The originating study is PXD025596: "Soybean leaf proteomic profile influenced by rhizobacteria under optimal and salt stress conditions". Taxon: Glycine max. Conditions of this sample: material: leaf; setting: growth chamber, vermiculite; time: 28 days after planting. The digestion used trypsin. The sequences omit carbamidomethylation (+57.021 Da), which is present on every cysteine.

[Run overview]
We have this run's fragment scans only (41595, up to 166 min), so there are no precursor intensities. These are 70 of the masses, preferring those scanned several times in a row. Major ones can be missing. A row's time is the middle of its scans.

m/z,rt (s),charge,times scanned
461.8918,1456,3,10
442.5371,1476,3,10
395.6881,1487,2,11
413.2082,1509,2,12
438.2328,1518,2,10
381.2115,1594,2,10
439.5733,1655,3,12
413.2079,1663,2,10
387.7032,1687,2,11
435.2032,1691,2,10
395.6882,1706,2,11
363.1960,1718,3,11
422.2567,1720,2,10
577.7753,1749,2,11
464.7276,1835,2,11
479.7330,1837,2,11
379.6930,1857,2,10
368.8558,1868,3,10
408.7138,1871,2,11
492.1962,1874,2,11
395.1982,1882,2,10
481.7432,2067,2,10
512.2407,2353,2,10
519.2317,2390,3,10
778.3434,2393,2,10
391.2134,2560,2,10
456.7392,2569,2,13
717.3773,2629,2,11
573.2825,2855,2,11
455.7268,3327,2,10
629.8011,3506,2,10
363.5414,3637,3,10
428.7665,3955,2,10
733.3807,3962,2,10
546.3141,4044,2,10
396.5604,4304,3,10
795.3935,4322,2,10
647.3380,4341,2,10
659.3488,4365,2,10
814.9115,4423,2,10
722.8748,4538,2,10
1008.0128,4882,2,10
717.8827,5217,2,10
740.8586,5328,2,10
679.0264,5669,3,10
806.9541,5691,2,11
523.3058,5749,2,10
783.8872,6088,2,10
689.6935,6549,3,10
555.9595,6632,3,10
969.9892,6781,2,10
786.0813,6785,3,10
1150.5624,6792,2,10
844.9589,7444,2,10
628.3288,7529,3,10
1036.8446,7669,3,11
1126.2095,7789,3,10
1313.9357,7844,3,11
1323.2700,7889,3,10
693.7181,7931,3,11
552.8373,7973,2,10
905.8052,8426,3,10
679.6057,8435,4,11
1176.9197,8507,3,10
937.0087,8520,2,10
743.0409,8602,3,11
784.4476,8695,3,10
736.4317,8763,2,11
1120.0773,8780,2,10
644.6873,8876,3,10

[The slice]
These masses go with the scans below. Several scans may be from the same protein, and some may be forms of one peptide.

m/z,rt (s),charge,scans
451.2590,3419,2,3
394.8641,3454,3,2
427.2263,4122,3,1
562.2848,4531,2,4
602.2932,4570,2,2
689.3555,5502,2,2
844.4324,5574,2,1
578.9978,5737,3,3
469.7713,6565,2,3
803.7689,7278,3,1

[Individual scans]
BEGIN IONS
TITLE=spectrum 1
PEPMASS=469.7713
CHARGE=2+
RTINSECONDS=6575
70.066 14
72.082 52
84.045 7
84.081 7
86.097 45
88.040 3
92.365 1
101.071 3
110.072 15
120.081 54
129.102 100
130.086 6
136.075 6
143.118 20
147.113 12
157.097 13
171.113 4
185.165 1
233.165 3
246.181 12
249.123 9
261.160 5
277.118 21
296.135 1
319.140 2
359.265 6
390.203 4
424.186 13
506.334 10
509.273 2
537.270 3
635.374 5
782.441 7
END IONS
Top candidate: GVFEFLVK 99%
Assigned peaks: {"V immonium": 72.082, "E-18 immonium": 84.045, "K-17 immonium": 84.081, "L/I immonium": 86.097, "F immonium": 120.081, "a2": 129.102, "y1-17": 130.086, "y1": 147.113, "b2": 157.097, "internal FL-28": 233.165, "y2": 246.181, "internal FE-28": 249.123, "internal FL": 261.160, "internal FE": 277.118, "y3": 359.265, "internal EFL": 390.203, "internal FEF": 424.186, "y4": 506.334, "internal FEFL": 537.270, "y5": 635.374, "y6": 782.441}

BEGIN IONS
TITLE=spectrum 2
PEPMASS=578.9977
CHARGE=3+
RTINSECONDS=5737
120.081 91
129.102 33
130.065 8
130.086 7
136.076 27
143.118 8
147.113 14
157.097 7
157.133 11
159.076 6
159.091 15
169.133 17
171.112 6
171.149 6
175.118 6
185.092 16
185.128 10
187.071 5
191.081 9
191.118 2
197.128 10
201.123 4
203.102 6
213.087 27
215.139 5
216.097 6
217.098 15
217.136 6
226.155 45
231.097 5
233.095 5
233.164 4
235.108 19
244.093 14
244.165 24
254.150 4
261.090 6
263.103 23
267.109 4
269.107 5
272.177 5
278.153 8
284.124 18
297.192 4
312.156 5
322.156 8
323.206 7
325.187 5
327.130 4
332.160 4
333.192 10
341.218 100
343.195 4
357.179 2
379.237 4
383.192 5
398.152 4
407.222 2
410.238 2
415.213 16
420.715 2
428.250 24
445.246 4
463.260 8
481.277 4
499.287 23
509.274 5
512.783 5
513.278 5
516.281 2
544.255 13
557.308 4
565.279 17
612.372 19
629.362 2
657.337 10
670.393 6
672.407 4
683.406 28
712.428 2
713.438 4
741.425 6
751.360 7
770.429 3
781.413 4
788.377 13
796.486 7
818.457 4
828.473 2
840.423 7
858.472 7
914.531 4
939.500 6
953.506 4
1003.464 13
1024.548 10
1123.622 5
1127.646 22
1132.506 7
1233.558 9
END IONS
Top candidate: VPDAPKPSFLAIASPPK 99%
Assigned peaks: {"F immonium": 120.081, "y1-18": 129.102, "y1-17": 130.086, "y1": 147.113, "a2": 169.133, "y3^2+": 171.112, "b2": 197.128, "y2-18": 226.155, "y2": 244.165, "internal PDA": 284.124, "internal APK": 297.192, "b3": 312.156, "y3-18": 323.206, "internal PSF": 332.160, "y3": 341.218, "internal AIAS": 343.195, "b4": 383.192, "y4-18": 410.238, "y4": 428.250, "internal PSFL": 445.246, "y5-18": 481.277, "y5": 499.287, "internal PDAPK": 509.274, "internal PSFLA": 516.281, "internal PKPSF": 557.308, "y6": 612.372, "internal PSFLAI": 629.362, "internal PKPSFL": 670.393, "y7": 683.406, "y8": 796.486, "y16^2+": 818.457, "b9": 939.500, "b11": 1123.622, "y11": 1127.646}
Another precursor seems to contribute: FDAGLTESQMIEHMK (3+, m/z 579.60): b2 263.103, y2 278.153, y3 415.213, y4 544.255, y5 657.337, y6 788.377, y8 1003.464, y9 1132.506, y10 1233.558

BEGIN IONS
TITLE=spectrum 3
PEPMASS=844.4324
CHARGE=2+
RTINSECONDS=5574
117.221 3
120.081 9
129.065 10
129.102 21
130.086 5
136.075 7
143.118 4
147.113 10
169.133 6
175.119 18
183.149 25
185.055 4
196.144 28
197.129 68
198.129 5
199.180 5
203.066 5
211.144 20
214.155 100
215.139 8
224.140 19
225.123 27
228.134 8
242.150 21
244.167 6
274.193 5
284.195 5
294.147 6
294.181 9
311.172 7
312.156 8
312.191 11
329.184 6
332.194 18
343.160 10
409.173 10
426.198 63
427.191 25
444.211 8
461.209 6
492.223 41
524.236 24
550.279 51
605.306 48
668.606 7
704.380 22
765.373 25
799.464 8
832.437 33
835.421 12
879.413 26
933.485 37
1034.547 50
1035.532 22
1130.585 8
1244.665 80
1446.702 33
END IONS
Top candidate: QISDPLTTGAVLCGQK 90%
Assigned peaks: {"internal GA": 129.065, "y1-18": 129.102, "y1-17": 130.086, "y1": 147.113, "internal PL-28": 183.149, "internal SD-18": 185.055, "internal LT-18": 197.129, "internal SD": 203.066, "internal PL": 211.144, "a2": 214.155, "internal LT": 215.139, "b2-18": 224.140, "b2-17": 225.123, "internal GAV": 228.134, "b2": 242.150, "internal AVL": 284.195, "internal PLT-18": 294.181, "b3-18": 311.172, "b3-17": 312.156, "internal PLT": 312.191, "b3": 329.184, "y3": 332.194, "b4-18": 426.198, "b4-17": 427.191, "b4": 444.211, "y4": 492.223, "b5-17": 524.236, "y5": 605.306, "y6": 704.380, "y8": 832.437, "p-18^2+": 835.421, "y9": 933.485, "y10": 1034.547, "y11-17": 1130.585, "y12": 1244.665, "y14": 1446.702}

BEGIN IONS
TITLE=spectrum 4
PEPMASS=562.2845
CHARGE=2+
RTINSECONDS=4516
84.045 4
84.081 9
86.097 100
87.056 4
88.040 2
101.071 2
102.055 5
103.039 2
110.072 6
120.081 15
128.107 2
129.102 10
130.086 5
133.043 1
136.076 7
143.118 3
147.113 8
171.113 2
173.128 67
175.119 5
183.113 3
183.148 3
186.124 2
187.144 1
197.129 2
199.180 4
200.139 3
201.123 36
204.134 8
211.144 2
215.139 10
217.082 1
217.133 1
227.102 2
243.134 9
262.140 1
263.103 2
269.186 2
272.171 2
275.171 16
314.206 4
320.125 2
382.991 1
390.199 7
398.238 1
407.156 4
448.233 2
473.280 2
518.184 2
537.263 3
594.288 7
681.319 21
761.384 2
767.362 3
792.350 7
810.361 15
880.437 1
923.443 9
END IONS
Top candidate: SLIESGFDAGK 99%
Assigned peaks: {"E-18 immonium": 84.045, "K-17 immonium": 84.081, "L/I immonium": 86.097, "D immonium": 88.040, "E immonium": 102.055, "F immonium": 120.081, "y1-18": 129.102, "y1-17": 130.086, "y1": 147.113, "a2": 173.128, "b2-18": 183.113, "y2-18": 186.124, "b2": 201.123, "y2": 204.134, "internal IE-28": 215.139, "internal ES": 217.082, "internal IE": 243.134, "internal FD": 263.103, "y3": 275.171, "b3": 314.206, "internal GFD": 320.125, "y4": 390.199, "internal SGFD": 407.156, "y5": 537.263, "y6": 594.288, "y7": 681.319, "y8-18": 792.350, "y8": 810.361, "y9": 923.443}

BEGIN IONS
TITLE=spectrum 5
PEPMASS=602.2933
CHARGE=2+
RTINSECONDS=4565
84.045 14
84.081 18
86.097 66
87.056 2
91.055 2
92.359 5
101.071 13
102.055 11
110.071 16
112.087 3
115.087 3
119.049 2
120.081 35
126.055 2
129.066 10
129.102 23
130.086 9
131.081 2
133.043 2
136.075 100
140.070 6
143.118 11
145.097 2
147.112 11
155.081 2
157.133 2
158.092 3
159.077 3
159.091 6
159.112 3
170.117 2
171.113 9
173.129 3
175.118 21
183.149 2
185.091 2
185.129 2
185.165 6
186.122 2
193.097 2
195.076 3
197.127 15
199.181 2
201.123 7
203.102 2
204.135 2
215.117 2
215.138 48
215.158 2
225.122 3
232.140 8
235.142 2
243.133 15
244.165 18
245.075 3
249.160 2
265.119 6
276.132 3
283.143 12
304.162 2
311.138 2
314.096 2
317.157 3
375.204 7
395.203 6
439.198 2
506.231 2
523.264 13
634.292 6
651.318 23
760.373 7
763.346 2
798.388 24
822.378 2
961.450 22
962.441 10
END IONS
Top candidate: EIYFQQYGR 99%
Assigned peaks: {"E-18 immonium": 84.045, "L/I immonium": 86.097, "Q immonium": 101.071, "a1": 102.055, "R-17 immonium": 112.087, "F immonium": 120.081, "Y immonium": 136.075, "y1-17": 158.092, "y1": 175.118, "a2": 215.138, "b2-18": 225.122, "y2": 232.140, "b2": 243.133, "internal FQ": 276.132, "internal YF-28": 283.143, "internal YF": 311.138, "y3": 395.203, "internal YFQ": 439.198, "y4-17": 506.231, "y4": 523.264, "y5-17": 634.292, "y5": 651.318, "y6": 798.388, "y7": 961.450}

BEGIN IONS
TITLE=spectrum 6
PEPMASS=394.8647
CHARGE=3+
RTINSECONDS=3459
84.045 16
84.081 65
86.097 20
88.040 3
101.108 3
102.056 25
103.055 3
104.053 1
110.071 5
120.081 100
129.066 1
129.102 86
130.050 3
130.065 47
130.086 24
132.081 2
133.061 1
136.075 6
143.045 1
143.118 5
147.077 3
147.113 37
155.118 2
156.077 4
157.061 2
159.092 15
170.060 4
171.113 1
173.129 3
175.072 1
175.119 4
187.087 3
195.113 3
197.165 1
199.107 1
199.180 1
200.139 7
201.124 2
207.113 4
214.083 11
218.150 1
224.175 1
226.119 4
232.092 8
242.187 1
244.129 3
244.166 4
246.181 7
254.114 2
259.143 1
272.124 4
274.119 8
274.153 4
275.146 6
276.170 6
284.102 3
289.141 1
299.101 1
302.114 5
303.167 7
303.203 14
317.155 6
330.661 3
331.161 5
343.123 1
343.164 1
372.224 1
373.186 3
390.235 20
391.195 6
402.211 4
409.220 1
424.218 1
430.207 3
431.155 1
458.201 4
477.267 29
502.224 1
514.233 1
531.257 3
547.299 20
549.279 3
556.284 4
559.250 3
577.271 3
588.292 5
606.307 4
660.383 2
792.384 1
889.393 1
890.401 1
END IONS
Top candidate: FKDWESSGVK 99%
Assigned peaks: {"E-18 immonium": 84.045, "K-17 immonium": 84.081, "D immonium": 88.040, "K immonium": 101.108, "E immonium": 102.056, "F immonium": 120.081, "y1-18": 129.102, "y1-17": 130.086, "y1": 147.113, "W immonium": 159.092, "internal SSG-18": 214.083, "internal SGV-18": 226.119, "internal SSG": 232.092, "internal SGV": 244.129, "y2": 246.181, "b2-17": 259.143, "b2": 276.170, "b4^2+": 289.141, "y3": 303.203, "internal SSGV": 331.161, "y4-18": 372.224, "b3-18": 373.186, "y4": 390.235, "b3": 391.195, "internal KDW": 430.207, "internal DWE": 431.155, "y5": 477.267, "a4": 549.279, "internal KDWE": 559.250, "b4": 577.271, "y6-18": 588.292, "y6": 606.307, "y7": 792.384}

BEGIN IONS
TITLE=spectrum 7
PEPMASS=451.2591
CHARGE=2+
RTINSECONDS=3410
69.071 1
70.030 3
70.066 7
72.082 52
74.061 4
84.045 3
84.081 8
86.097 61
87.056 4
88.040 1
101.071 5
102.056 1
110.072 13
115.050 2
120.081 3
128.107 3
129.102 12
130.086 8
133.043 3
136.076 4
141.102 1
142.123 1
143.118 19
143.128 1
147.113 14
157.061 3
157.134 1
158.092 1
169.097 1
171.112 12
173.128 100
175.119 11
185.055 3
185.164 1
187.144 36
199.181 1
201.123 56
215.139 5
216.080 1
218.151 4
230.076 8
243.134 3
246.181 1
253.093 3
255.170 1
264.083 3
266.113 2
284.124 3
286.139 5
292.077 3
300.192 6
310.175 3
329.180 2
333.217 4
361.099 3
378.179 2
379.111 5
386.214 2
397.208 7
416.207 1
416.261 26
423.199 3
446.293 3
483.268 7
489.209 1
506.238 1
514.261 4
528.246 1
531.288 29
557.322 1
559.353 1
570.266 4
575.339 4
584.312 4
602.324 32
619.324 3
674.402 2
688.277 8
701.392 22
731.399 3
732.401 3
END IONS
Top candidate: SIIGDQLR 30%; none of these 70%
Assigned peaks: {"Q-17 immonium": 84.045, "L/I immonium": 86.097, "D immonium": 88.040, "Q immonium": 101.071, "y1-17": 158.092, "a2": 173.128, "y1": 175.119, "b2": 201.123, "internal IGD": 286.139, "y3": 416.261, "y4-17": 514.261, "y4": 531.288, "y6": 701.392}
Another precursor seems to contribute: VALIQCAK (2+, m/z 451.76): y1 147.113, b2 171.112, y2 218.151, y3 378.179, y4 506.238, y5 619.324, y6 732.401

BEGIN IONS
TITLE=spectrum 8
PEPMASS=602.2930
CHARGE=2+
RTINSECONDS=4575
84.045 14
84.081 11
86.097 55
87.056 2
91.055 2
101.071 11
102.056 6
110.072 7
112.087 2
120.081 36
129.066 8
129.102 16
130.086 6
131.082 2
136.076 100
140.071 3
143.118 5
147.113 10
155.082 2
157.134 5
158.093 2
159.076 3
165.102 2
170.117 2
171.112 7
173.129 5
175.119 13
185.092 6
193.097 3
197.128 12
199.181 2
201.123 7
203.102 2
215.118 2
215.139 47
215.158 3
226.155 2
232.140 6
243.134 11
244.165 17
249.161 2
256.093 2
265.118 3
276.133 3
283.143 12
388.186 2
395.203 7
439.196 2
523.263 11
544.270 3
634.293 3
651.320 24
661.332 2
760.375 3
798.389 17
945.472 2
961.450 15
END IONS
The same precursor as scan 5 and at about the same time. Recurring here: scan 5's b2, y1, y2, y3, y4, y5, y6 and y7.
Top candidate: EIYFQQYGR 99%
Assigned peaks: {"E-18 immonium": 84.045, "L/I immonium": 86.097, "Q immonium": 101.071, "a1": 102.056, "R-17 immonium": 112.087, "F immonium": 120.081, "Y immonium": 136.076, "y1-17": 158.093, "y1": 175.119, "a2": 215.139, "y2": 232.140, "b2": 243.134, "internal FQ": 276.133, "b3-18": 388.186, "y3": 395.203, "internal YFQ": 439.196, "y4": 523.263, "y5-17": 634.293, "y5": 651.320, "y6": 798.389, "y7": 961.450}

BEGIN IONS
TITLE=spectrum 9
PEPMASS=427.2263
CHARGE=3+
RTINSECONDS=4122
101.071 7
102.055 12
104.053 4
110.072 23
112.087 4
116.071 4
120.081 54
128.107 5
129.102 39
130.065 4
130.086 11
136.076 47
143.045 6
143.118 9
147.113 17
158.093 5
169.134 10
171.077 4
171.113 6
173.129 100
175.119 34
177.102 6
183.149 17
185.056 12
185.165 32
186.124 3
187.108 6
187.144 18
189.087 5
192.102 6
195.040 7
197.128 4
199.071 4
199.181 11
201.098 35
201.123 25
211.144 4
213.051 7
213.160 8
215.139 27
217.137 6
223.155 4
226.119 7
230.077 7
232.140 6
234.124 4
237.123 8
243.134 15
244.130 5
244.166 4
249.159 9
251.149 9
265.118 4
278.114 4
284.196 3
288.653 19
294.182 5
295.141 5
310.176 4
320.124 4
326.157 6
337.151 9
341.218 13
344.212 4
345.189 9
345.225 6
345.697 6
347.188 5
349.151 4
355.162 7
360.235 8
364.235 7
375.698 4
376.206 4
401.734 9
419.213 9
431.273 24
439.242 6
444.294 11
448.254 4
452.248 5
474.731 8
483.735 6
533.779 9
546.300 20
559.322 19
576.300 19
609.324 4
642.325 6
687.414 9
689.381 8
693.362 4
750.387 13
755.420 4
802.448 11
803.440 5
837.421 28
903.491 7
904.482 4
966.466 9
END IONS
Relative to scan 4, the neutral mass is about 156.10 Da heavier. Recurring here: scan 4's b2. Moved by the same mass: that scan's y2 to 360.235 (y3 here), y3 to 431.273 (y4 here), y4 to 546.300 (y5 here), y5 to 693.362 (y6 here), y6 to 750.387 (y7 here).
Top candidate: SLIESGFDAGKR 99%
Assigned peaks: {"E immonium": 102.055, "R-17 immonium": 112.087, "F immonium": 120.081, "y1-17": 158.093, "a2": 173.129, "y1": 175.119, "b2": 201.123, "internal GFD": 320.124, "y6^2+": 347.188, "y3": 360.235, "y7^2+": 375.698, "y8^2+": 419.213, "y4": 431.273, "y9-18^2+": 474.731, "y9^2+": 483.735, "y5": 546.300, "y6": 693.362, "y7": 750.387, "y8": 837.421, "y9": 966.466}
Another precursor seems to contribute: VLYTDKDVLGR (3+, m/z 426.91): b2 213.160, y2 232.140, y3 345.225, y4 444.294, y5 559.322, y6 687.414, y8 903.491

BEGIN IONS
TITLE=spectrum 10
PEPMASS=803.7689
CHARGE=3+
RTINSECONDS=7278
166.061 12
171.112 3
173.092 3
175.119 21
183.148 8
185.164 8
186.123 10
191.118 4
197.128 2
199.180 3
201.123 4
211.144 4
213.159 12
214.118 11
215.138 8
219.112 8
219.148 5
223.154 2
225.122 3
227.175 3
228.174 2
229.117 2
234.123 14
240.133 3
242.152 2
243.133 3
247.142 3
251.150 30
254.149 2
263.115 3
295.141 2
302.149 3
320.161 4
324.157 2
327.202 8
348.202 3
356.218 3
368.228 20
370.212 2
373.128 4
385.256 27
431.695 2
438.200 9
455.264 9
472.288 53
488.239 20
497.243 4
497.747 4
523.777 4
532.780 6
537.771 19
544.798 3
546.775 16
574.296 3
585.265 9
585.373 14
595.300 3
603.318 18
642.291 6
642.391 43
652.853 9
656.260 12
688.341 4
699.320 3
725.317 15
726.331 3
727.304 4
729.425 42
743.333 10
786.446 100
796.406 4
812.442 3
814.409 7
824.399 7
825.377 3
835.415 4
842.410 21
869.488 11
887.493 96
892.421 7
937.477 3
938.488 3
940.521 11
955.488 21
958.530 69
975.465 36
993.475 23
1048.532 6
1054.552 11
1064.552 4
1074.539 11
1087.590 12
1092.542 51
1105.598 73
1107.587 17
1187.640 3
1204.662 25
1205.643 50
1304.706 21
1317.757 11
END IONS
Top candidate: IHPPENFGTVLVFATGSGISPIR 99%
Assigned peaks: {"internal GI": 171.112, "internal AT": 173.092, "y1": 175.119, "internal PI-28": 183.148, "internal VL-28": 185.164, "internal FA-28": 191.118, "internal TV": 201.123, "internal PI": 211.144, "internal VL": 213.159, "internal FA": 219.112, "internal VF-28": 219.148, "a2": 223.154, "internal VF": 247.142, "b2": 251.150, "internal FAT-18": 302.149, "internal FAT": 320.161, "internal PPE": 324.157, "b3": 348.202, "y3-17": 368.228, "y3": 385.256, "internal PPEN": 438.200, "y4-17": 455.264, "y4": 472.288, "b9-18^2+": 488.239, "b9^2+": 497.243, "b9^2+ isotope": 497.747, "b10-18^2+": 537.771, "b10^2+": 546.775, "b5": 574.296, "internal PPENF": 585.265, "y5": 585.373, "b11^2+": 603.318, "internal PPENFG": 642.291, "y6": 642.391, "b12^2+": 652.853, "b6": 688.341, "y7": 729.425, "y8": 786.446, "b7": 835.415, "y9-18": 869.488, "y9": 887.493, "b8": 892.421, "y10-18": 940.521, "y10": 958.530, "b9-18": 975.465, "b9": 993.475, "a10": 1064.552, "b10-18": 1074.539, "y11-18": 1087.590, "b10": 1092.542, "y11": 1105.598, "y12": 1204.662, "b12": 1304.706, "y13": 1317.757}

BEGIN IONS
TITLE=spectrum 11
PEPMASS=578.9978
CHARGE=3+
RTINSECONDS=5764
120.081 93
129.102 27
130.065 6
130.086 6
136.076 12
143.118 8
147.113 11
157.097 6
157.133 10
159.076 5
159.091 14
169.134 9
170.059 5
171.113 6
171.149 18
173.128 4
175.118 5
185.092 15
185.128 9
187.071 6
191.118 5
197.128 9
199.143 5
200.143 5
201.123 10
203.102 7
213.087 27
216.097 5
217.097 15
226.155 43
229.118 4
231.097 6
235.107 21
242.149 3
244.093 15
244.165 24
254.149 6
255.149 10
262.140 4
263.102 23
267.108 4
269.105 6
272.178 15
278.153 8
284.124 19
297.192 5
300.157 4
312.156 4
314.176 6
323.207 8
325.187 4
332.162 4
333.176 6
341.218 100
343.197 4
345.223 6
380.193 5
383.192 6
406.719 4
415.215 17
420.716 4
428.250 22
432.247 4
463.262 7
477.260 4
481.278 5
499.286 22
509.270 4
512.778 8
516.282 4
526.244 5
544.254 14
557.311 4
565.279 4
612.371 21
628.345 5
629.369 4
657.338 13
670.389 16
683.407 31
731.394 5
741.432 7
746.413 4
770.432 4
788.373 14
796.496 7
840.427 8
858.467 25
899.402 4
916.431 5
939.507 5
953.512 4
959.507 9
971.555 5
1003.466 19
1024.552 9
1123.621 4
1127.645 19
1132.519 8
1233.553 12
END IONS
Same precursor as scan 2 and at about the same time. Shared peaks include scan 2's y3, y3^2+, y4, y5, y6, y7, y8 and y11.
Top candidate: VPDAPKPSFLAIASPPK 99%
Assigned peaks: {"F immonium": 120.081, "y1-18": 129.102, "y1-17": 130.086, "y1": 147.113, "a2": 169.134, "y3^2+": 171.113, "b2": 197.128, "y2-18": 226.155, "y2": 244.165, "internal PDA": 284.124, "internal APK": 297.192, "b3": 312.156, "y3-18": 323.207, "internal PSF": 332.162, "y3": 341.218, "internal AIAS": 343.197, "b4": 383.192, "y4": 428.250, "y5-18": 481.278, "y5": 499.286, "internal PDAPK": 509.270, "internal PSFLA": 516.282, "internal PKPSF": 557.311, "y6": 612.371, "internal PSFLAI": 629.369, "internal PKPSFL": 670.389, "y7": 683.407, "b15^2+": 746.413, "y8": 796.496, "b11": 1123.621, "y11": 1127.645}
Another precursor seems to contribute: FDAGLTESQMIEHMK (3+, m/z 579.60): b2 263.102, y2 278.153, y4 544.254, y5 657.338, y6 788.373, y7 916.431, y8 1003.466, y10 1233.553

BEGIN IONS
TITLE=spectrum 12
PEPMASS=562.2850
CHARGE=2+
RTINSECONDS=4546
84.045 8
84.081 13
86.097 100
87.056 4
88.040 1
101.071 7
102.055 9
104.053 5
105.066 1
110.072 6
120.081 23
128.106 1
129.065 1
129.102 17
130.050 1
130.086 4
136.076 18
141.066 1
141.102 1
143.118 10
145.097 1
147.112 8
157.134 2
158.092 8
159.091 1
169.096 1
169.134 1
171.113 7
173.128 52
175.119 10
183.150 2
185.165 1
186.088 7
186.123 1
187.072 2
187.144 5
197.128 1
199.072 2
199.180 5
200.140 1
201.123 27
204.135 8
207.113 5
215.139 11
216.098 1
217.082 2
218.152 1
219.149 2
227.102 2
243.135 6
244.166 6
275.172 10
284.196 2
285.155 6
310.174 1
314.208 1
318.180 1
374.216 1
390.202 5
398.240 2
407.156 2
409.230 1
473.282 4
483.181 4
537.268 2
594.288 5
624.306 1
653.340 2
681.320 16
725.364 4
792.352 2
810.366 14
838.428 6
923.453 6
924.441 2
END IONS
Same precursor as scan 4 and at about the same time. Recurring here: that scan's y2, y3, y4, y5, y6, y7, y8 and y9.
Top candidate: SLIESGFDAGK 99%
Assigned peaks: {"E-18 immonium": 84.045, "K-17 immonium": 84.081, "L/I immonium": 86.097, "D immonium": 88.040, "internal AG-28": 101.071, "E immonium": 102.055, "F immonium": 120.081, "internal AG": 129.065, "y1-18": 129.102, "y1-17": 130.086, "y1": 147.112, "a2": 173.128, "y2-18": 186.123, "internal DA": 187.072, "internal ES-18": 199.072, "b2": 201.123, "y2": 204.135, "internal IE-28": 215.139, "internal ES": 217.082, "internal IE": 243.135, "y3": 275.172, "b3": 314.208, "y4": 390.202, "internal SGFD": 407.156, "y5": 537.268, "y6": 594.288, "y7": 681.320, "y8-18": 792.352, "y8": 810.366, "y9": 923.453}

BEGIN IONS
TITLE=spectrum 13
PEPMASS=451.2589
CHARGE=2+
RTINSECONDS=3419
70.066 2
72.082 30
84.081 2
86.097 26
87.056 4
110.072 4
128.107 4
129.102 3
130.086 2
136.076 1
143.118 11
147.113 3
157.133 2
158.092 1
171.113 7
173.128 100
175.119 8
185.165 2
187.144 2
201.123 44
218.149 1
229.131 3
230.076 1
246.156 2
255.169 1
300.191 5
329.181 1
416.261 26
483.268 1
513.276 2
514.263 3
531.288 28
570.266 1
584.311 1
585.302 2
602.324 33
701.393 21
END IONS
Top candidate: SIIGDQLR 55%; none of these 45%
Assigned peaks: {"L/I immonium": 86.097, "internal IG-28": 143.118, "y1-17": 158.092, "internal IG": 171.113, "a2": 173.128, "y1": 175.119, "b2": 201.123, "y3": 416.261, "y4-18": 513.276, "y4-17": 514.263, "y4": 531.288, "y6": 701.393}

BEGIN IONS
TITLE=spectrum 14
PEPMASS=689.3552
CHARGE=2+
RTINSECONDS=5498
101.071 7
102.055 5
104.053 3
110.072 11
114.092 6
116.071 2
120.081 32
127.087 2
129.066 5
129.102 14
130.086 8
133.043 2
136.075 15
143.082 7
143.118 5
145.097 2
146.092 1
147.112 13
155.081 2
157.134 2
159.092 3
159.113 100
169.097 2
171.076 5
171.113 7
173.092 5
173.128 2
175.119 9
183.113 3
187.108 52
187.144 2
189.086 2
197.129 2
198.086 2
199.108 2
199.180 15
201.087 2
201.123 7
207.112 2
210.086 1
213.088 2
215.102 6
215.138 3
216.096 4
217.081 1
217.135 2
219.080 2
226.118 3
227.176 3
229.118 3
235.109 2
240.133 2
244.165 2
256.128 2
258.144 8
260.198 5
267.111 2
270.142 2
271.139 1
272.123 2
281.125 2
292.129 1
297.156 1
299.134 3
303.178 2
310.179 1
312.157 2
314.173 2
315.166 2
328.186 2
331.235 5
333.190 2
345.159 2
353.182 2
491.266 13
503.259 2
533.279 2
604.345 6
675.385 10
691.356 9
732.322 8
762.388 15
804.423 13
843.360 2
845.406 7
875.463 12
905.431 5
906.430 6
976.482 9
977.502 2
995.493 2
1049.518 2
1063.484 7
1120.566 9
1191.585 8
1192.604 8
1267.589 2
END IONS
Top candidate: SVAGSTAEALCALK 99%
Assigned peaks: {"internal AG-28": 101.071, "E immonium": 102.055, "internal AG": 129.066, "y1-18": 129.102, "y1-17": 130.086, "C(cam) immonium": 133.043, "internal VA-28": 143.118, "internal TA-28": 145.097, "y1": 147.112, "internal TA-18": 155.081, "a2": 159.113, "b2-18": 169.097, "internal ST-18": 171.076, "internal VA": 171.113, "internal TA": 173.092, "b2": 187.108, "internal ST": 189.086, "internal AGS-18": 198.086, "internal AE": 201.087, "internal AGS": 216.096, "b3-18": 240.133, "b3": 258.144, "y2": 260.198, "internal AEA": 272.123, "b4-18": 297.156, "internal EAL": 314.173, "b4": 315.166, "y3": 331.235, "internal ALC": 345.159, "y4": 491.266, "y5": 604.345, "y6": 675.385, "y7": 804.423, "y8": 875.463, "y11": 1120.566}

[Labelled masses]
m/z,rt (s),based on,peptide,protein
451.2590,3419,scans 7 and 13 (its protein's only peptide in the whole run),SIIGDQLR (uncertain),"Factor of DNA methylation 1-5/IDN2 domain-containing protein (I1MDE9), if the peptide is right (rests on one peptide)"
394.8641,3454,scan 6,FKDWESSGVK,FAD-binding FR-type domain-containing protein (I1LEP0)
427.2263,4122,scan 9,SLIESGFDAGKR,FAD-binding FR-type domain-containing protein (I1LEP0)
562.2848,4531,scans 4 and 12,SLIESGFDAGK,FAD-binding FR-type domain-containing protein (I1LEP0)
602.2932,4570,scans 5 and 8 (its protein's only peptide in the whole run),EIYFQQYGR,Uncharacterized protein (I1MGP8) (rests on one peptide)
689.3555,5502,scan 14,SVAGSTAEALCALK,FAD-binding FR-type domain-containing protein (I1LEP0)
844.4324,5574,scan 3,QISDPLTTGAVLCGQK,FAD-binding FR-type domain-containing protein (I1LEP0)
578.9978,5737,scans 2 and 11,VPDAPKPSFLAIASPPK,FAD-binding FR-type domain-containing protein (I1LEP0)
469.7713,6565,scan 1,GVFEFLVK,FAD-binding FR-type domain-containing protein (I1LEP0)
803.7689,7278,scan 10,IHPPENFGTVLVFATGSGISPIR,FAD-binding FR-type domain-containing protein (I1LEP0)

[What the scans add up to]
- Scans 1, 2, 3, 4, 6, 9, 10, 11, 12 and 14: 8 peptides of FAD-binding FR-type domain-containing protein (LOC100796877, I1LEP0). These scans cover residues 101-117, 123-144, 164-198, 219-228 and 256-271 of its 295 residues.